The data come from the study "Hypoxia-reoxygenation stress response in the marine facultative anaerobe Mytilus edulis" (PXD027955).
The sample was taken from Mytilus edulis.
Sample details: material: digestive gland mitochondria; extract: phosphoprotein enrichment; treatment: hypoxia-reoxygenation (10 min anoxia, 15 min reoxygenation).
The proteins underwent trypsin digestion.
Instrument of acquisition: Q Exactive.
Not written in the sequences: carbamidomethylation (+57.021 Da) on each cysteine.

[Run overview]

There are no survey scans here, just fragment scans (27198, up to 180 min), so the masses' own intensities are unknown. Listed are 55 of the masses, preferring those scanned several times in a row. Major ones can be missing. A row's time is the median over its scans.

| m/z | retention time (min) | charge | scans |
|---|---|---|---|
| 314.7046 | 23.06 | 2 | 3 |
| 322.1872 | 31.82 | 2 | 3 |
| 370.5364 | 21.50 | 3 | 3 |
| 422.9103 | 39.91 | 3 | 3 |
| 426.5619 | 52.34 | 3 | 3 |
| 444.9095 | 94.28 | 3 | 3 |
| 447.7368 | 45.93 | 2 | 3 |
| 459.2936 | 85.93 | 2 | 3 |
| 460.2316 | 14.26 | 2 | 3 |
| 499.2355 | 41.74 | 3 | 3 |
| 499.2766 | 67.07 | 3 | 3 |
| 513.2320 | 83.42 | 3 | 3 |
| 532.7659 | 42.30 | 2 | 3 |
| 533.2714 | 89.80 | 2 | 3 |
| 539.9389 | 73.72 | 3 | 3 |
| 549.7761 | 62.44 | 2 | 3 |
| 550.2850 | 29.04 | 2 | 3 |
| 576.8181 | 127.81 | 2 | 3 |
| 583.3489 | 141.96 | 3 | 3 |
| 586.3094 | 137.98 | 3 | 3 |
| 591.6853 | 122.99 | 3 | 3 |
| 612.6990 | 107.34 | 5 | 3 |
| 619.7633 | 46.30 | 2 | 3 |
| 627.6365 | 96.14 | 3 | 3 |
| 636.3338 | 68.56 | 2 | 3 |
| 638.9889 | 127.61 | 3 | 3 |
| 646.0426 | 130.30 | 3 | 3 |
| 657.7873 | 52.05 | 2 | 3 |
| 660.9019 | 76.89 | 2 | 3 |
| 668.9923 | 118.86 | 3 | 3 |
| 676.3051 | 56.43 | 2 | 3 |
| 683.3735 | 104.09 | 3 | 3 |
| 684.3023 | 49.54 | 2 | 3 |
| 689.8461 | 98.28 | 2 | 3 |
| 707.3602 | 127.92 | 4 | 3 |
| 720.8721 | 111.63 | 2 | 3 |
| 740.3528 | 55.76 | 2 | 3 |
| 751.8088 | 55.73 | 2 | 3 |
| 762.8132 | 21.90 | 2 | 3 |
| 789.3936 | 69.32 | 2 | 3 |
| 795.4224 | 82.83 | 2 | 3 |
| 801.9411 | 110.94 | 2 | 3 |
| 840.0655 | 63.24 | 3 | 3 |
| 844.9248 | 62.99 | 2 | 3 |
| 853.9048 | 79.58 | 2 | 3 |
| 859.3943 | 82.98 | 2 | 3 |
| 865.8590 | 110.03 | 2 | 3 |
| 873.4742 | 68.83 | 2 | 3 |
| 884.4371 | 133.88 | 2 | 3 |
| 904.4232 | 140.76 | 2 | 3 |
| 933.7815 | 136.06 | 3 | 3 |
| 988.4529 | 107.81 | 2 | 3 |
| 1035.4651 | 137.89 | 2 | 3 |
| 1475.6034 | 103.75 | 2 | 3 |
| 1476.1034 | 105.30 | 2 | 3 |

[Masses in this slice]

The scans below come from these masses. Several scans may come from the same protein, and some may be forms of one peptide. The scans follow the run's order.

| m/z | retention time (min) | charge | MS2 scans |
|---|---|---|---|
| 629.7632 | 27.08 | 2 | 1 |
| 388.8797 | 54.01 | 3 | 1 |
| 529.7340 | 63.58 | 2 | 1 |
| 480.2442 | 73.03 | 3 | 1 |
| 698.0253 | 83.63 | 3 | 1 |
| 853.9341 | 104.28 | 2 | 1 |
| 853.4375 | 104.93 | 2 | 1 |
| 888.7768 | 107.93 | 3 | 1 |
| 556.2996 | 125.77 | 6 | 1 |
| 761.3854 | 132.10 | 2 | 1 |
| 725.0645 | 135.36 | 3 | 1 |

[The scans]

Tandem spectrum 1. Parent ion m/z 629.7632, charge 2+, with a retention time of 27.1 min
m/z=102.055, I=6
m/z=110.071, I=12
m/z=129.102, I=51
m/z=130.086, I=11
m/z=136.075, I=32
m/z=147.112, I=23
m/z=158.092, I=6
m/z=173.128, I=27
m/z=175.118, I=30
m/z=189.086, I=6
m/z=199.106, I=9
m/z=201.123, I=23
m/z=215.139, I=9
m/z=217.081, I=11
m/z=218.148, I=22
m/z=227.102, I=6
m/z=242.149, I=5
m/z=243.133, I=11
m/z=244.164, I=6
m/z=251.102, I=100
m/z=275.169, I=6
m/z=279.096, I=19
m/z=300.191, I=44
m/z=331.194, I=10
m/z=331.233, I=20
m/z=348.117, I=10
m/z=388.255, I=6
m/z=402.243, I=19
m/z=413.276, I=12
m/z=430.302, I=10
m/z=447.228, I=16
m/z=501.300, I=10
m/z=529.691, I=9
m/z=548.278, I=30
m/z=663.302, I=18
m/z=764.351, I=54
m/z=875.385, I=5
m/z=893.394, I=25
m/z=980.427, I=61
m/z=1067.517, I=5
Fragment assignments: 175.118 y1+ +R | 447.228 y4+ +SGQ | 548.278 y5+ +T | 663.302 y6+ +D | 764.351 y7+ +T | 893.394 y8+ +E | 980.427 y9+ +S | 279.096 b2+ +DY | 158.092 y1-NH3+ | 875.385 y8-H2O+ | 348.117 b3-H2O+ | 251.102 a2+ | 189.086 int. TS | 217.081 int. SE | 102.055 imm(E) | 136.075 imm(Y)
Proposed sequence: DYSETDTSGQR (99%)

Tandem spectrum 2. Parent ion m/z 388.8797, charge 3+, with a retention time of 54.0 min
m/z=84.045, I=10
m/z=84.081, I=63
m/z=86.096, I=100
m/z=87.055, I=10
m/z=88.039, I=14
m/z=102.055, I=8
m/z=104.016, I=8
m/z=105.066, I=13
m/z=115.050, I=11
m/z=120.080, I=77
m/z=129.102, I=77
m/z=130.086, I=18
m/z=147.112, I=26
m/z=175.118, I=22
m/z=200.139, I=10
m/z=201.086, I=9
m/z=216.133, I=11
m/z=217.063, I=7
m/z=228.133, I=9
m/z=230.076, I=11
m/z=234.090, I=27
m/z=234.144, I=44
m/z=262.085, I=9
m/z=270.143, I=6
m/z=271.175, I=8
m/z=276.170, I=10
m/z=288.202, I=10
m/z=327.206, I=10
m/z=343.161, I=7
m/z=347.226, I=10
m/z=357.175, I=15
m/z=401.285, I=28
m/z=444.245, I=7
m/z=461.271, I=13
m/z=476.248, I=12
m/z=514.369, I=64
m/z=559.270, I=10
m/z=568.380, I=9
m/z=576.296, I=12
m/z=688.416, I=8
Fragment assignments: 147.112 y1+ +K | 234.144 y2+ +S | 347.226 y3+ +L | 461.271 y4+ +N | 576.296 y5+ +D | 276.170 b2+ +FK | 476.248 b4+ +AE | 129.102 y1-H2O+ | 130.086 y1-NH3+ | 216.133 y2-H2O+ | 444.245 y4-NH3+ | 559.270 y5-NH3+ | 200.139 int. KA | 201.086 int. AE | 228.133 int. NL | 230.076 int. DN | 343.161 int. LDN | 84.045 imm(E-H2O) | 84.081 imm(K-NH3) | 86.096 imm(L/I) | 87.055 imm(N) | 88.039 imm(D) | 102.055 imm(E) | 120.080 imm(F)
Proposed sequence: FKAELDNLSK (99%)

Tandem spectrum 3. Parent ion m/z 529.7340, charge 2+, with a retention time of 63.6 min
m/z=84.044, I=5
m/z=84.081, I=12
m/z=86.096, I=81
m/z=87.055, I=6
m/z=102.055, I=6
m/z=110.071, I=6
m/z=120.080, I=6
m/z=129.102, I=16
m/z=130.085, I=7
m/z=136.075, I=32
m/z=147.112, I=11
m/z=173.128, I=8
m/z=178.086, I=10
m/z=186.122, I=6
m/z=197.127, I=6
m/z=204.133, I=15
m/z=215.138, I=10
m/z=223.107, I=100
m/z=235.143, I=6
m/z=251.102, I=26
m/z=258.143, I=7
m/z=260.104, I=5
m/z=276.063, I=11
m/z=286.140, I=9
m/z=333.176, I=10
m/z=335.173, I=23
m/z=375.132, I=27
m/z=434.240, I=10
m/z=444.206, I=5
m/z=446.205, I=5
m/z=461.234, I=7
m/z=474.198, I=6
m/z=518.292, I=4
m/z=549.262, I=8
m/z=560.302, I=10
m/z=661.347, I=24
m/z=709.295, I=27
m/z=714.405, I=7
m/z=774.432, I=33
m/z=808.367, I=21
Fragment assignments: 147.112 y1+ +K | 204.133 y2+ +G | 335.173 y3+ +M | 434.240 y4+ +V | 549.262 y5+ +D | 709.295 y6+ +C | 808.367 y7+ +V | 251.102 b2+ +SY | 129.102 y1-H2O+ | 130.085 y1-NH3+ | 186.122 y2-H2O+ | 223.107 a2+ | 260.104 int. VC | 276.063 int. CD | 375.132 int. VCD | 474.198 int. VCDV | 84.081 imm(K-NH3) | 136.075 imm(Y)
Proposed sequence: SYVCDVMGK (99%)

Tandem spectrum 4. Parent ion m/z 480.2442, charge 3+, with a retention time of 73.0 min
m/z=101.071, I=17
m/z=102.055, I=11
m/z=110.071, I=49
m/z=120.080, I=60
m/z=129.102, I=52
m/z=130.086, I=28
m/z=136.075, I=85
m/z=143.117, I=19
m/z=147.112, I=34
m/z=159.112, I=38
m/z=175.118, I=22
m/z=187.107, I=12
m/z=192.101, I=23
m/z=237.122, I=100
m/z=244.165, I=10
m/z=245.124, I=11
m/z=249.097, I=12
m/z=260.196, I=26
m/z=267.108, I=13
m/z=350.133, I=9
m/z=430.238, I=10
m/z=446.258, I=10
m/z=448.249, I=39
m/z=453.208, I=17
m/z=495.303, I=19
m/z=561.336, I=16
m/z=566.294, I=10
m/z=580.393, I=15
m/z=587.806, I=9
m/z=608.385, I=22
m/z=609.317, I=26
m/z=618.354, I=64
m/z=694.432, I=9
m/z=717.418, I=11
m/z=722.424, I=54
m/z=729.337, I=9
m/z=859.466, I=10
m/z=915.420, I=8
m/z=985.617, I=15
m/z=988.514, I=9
Fragment assignments: 147.112 y1+ +K | 260.196 y2+ +L | 446.258 y4+ +GE | 609.317 y5+ +Y | 859.466 y7+ +HI | 430.238 y7++ | 988.514 y8+ +E | 587.806 y10++ +SV | 129.102 y1-H2O+ | 130.086 y1-NH3+ | 237.122 a2+ | 350.133 int. YGE | 453.208 int. SVEH | 102.055 imm(E) | 110.071 imm(H) | 136.075 imm(Y)
Proposed sequence: TYSVEHIYGELK (99%)

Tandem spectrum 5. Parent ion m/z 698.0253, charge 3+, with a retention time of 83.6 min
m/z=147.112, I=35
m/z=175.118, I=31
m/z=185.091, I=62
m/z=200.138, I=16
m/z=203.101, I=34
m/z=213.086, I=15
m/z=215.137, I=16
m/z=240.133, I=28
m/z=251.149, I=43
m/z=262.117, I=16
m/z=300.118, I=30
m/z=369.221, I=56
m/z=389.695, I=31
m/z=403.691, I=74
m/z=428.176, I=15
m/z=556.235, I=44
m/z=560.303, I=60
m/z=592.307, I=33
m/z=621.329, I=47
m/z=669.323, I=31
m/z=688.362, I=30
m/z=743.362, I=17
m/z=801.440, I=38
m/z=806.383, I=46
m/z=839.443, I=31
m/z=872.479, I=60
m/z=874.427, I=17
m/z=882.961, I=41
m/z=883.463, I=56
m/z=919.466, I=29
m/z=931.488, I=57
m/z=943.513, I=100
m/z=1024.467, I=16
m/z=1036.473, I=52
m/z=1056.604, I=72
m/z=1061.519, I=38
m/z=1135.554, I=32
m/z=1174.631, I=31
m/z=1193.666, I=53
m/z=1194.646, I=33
Fragment assignments: 147.112 y1+ +K | 560.303 y5+ | 688.362 y6+ +Q | 801.440 y7+ +L | 872.479 y8+ +A | 943.513 y9+ +A | 1056.604 y10+ +L | 1193.666 y11+ +H | 839.443 y15++ | 882.961 y16++ +S | 931.488 y17++ +P | 621.329 y17+++ | 1036.473 b9+ | 213.086 b2-H2O+ | 203.101 a2+ | 185.091 int. PS | 251.149 int. LH | 300.118 int. PSD | 428.176 int. PSDQ | 556.235 int. PSDQQ | 883.463 y16++ M+1
Proposed sequence: ETPSDQQLHLAALQGNLEK (99%)

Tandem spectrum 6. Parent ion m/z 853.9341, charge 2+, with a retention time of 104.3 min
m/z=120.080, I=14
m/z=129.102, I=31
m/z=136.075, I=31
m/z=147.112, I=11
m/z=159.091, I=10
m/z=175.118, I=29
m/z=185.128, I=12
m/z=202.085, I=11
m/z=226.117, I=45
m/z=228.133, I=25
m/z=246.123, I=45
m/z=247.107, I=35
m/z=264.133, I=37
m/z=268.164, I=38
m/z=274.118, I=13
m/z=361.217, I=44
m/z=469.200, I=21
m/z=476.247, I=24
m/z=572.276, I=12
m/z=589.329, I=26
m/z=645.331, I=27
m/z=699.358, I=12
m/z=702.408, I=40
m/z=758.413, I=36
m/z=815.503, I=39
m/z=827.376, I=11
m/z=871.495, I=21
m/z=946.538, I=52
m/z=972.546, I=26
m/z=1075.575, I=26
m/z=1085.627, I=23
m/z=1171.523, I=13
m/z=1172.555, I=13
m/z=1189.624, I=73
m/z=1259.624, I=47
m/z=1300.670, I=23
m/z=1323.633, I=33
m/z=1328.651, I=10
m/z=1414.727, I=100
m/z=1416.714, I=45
Fragment assignments: 175.118 y1+ +R | 361.217 y3+ +VS | 476.247 y4+ +D | 589.329 y5+ +L | 702.408 y6+ +L | 815.503 y7+ +L | 946.538 y8+ +M | 1075.575 y9+ +E | 1189.624 y10+ +N | 1414.727 y12+ +PQ | 1300.670 y11-NH3+ | 699.358 y12-NH3++ | 274.118 b2-H2O+ | 264.133 a2+ | 226.117 int. PQ | 469.200 int. PQNE | 136.075 imm(Y)
Proposed sequence: QYPQNEMLLLDVSR with an M+1 precursor (99%)

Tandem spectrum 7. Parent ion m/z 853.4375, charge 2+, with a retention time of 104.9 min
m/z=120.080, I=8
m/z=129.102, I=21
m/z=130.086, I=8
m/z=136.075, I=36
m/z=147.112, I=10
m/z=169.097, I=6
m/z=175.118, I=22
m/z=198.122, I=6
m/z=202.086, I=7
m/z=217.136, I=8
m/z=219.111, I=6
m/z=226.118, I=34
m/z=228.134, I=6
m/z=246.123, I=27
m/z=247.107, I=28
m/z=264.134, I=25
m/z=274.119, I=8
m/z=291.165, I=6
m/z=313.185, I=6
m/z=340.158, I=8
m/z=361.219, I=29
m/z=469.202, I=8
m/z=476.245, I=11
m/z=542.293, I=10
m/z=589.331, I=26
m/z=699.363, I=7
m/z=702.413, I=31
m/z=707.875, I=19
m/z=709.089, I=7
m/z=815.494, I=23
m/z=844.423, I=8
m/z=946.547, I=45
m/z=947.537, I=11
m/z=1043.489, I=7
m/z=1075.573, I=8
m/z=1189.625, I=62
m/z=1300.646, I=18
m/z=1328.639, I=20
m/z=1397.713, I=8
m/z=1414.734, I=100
Fragment assignments: 175.118 y1+ +R | 361.219 y3+ +VS | 476.245 y4+ +D | 589.331 y5+ +L | 702.413 y6+ +L | 815.494 y7+ +L | 946.547 y8+ +M | 1075.573 y9+ +E | 1189.625 y10+ +N | 1414.734 y12+ +PQ | 707.875 y12++ | 1300.646 y11-NH3+ | 1397.713 y12-NH3+ | 699.363 y12-NH3++ | 274.119 b2-H2O+ | 264.134 a2+ | 844.423 precursor-H2O++ | 198.122 int. PQ-CO | 226.118 int. PQ | 469.202 int. PQNE | 136.075 imm(Y)
Proposed sequence: QYPQNEMLLLDVSR (90%)

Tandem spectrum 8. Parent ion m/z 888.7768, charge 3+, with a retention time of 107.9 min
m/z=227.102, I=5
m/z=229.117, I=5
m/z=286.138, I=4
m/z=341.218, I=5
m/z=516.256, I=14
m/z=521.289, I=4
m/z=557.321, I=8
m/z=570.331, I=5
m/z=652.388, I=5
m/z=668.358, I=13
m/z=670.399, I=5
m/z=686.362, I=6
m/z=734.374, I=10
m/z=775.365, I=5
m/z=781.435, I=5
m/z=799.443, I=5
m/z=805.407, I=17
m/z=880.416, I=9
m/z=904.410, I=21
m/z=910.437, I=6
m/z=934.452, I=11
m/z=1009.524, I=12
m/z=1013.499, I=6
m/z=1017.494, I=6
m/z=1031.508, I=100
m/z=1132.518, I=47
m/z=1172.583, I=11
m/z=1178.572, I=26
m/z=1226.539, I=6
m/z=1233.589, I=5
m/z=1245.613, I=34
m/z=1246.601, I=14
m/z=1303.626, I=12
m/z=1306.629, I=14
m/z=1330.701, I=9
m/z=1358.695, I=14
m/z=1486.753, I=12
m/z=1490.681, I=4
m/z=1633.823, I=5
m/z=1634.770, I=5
Fragment assignments: 734.374 y7+ | 805.407 y8+ +A | 934.452 y9+ +E | 1031.508 y10+ +P | 516.256 y10++ | 1178.572 y11+ +F | 1306.629 y12+ +Q | 775.365 b6+ | 904.410 b7+ +E | 1017.494 b8+ +I | 1132.518 b9+ +D | 1245.613 b10+ +L | 1358.695 b11+ +L | 1486.753 b12+ +Q | 1633.823 b13+ +F | 1013.499 y10-H2O+ | 227.102 int. PE | 229.117 int. ID
Proposed sequence: RTPQYEEIDLLQFPEATQTTGAR (99%)

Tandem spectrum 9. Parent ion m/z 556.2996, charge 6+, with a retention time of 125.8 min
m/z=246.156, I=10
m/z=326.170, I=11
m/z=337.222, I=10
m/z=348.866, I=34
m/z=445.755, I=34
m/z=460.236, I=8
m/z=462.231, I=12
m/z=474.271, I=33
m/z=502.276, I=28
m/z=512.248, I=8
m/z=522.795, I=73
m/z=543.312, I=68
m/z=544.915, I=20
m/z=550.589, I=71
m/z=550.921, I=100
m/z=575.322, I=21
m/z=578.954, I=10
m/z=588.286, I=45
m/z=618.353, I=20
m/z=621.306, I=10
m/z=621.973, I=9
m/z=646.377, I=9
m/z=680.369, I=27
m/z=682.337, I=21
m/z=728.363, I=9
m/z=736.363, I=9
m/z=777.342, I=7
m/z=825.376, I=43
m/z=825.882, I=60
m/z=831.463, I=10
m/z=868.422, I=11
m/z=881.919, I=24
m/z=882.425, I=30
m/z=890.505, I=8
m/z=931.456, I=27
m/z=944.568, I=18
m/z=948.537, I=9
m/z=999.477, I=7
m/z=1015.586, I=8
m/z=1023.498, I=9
Fragment assignments: 543.312 y5+ | 680.369 y6+ +H | 890.505 y8+ +PL | 445.755 y8++ | 474.271 y9++ +G | 522.795 y10++ +P | 348.866 y10+++ | 777.342 b6+ | 512.248 b12+++ | 825.376 b13++ +D | 550.589 b13+++ | 881.919 b14++ +I | 588.286 b14+++ | 931.456 b15++ +V | 621.306 b15+++ | 326.170 int. PEV | 502.276 int. PGPLH | 550.921 b13+++ M+1 | 825.882 b13++ M+1 | 882.425 b14++ M+1
Proposed sequence: KNEEFEHLIQEHDIVISLLPGPLHPEVAK with an M+1 precursor (90%)

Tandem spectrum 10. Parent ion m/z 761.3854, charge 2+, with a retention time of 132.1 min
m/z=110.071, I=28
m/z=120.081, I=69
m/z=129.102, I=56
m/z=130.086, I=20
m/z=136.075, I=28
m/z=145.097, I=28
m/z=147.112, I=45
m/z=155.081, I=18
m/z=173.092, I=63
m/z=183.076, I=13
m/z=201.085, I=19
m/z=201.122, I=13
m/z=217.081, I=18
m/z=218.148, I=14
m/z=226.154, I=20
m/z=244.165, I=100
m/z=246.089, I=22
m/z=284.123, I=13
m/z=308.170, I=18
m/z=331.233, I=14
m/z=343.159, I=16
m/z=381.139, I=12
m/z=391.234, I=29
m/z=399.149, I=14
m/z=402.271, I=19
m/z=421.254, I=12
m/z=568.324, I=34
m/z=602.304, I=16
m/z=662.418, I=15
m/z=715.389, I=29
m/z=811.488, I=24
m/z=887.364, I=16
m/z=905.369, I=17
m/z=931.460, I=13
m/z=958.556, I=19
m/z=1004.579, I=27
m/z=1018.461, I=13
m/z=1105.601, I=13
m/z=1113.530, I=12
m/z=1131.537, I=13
Fragment assignments: 147.112 y1+ +K | 244.165 y2+ +P | 391.234 y3+ +F | 811.488 y7+ | 958.556 y8+ +F | 1105.601 y9+ +F | 201.085 b2+ +EA | 905.369 b8+ | 1018.461 b9+ +L | 1131.537 b10+ +L | 129.102 y1-H2O+ | 130.086 y1-NH3+ | 226.154 y2-H2O+ | 602.304 y10-NH3++ | 183.076 b2-H2O+ | 284.123 b3-H2O+ | 399.149 b4-H2O+ | 887.364 b8-H2O+ | 1113.530 b10-H2O+ | 173.092 a2+ | 217.081 int. TD | 308.170 int. GHL | 421.254 int. GHLL | 110.071 imm(H) | 120.081 imm(F)
Proposed sequence: EATDFFGHLLFPK (90%)
Another precursor seems to contribute: TAMNVNDIFLAIAK, charge 2, m/z 760.91; its peaks: 218.148 y2+ | 331.233 y3+ | 402.271 y4+ | 662.418 y6+ | 1004.579 y9+

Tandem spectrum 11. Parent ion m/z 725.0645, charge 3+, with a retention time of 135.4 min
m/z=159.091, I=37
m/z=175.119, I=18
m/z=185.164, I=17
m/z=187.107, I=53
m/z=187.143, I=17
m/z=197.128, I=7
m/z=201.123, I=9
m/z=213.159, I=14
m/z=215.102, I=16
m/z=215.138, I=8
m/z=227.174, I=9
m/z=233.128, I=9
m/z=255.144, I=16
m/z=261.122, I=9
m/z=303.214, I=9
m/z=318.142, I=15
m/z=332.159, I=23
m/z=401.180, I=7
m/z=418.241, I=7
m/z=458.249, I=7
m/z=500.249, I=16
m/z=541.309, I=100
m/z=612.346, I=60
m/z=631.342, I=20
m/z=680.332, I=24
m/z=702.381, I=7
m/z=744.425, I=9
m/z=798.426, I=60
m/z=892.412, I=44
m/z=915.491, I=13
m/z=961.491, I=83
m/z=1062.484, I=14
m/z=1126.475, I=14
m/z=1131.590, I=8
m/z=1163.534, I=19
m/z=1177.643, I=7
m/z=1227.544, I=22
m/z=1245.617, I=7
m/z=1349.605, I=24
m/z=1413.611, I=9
Fragment assignments: 175.119 y1+ +R | 541.309 y5+ | 612.346 y6+ +A | 798.426 y7+ +W | 961.491 y8+ +Y | 1131.590 y10+ +GI | 631.342 y17+++ | 702.381 b7+ | 255.144 y2-NH3+ | 185.164 int. VI-CO | 187.107 int. SV | 213.159 int. VI | 227.174 int. II | 233.128 int. PY-CO | 261.122 int. PY | 332.159 int. APY | 159.091 imm(W)
Proposed sequence: IAPYASVIINGIYWAPTAPR (90%)

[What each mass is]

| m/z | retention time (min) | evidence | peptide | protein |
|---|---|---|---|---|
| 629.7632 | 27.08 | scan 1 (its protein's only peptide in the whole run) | DYSETDTSGQR | DHKTD1 (A0A8S3VN18) (rests on one peptide) |
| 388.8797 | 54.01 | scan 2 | FKAELDNLSK | AASS (A0A8S3PRE3) |
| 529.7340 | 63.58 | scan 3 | SYVCDVMGK | AASS (A0A8S3PRE3) |
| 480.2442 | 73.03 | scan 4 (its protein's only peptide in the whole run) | TYSVEHIYGELK | DEP domain-containing protein (A0A8S3Q908) (rests on one peptide) |
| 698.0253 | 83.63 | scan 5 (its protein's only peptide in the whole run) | ETPSDQQLHLAALQGNLEK | Ankyrin repeat domain-containing protein 29 (A0A8S3UN14) (rests on one peptide) |
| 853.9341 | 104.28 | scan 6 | QYPQNEMLLLDVSR with an M+1 precursor | AASS (A0A8S3PRE3) |
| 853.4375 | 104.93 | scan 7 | QYPQNEMLLLDVSR | AASS (A0A8S3PRE3) |
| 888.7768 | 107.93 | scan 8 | RTPQYEEIDLLQFPEATQTTGAR | SHANK (A0A8S3SQU6) |
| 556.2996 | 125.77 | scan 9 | KNEEFEHLIQEHDIVISLLPGPLHPEVAK with an M+1 precursor | AASS (A0A8S3PRE3) |
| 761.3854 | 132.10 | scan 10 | EATDFFGHLLFPK | AASS (A0A8S3PRE3) |
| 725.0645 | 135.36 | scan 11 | IAPYASVIINGIYWAPTAPR | AASS (A0A8S3PRE3) |

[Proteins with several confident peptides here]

- Scans 2, 3, 6, 7, 9, 10 and 11: 6 peptides of AASS (MEDL_1587, A0A8S3PRE3). These scans cover residues 307-326, 419-431, 524-576 and 773-781 of its 939 residues.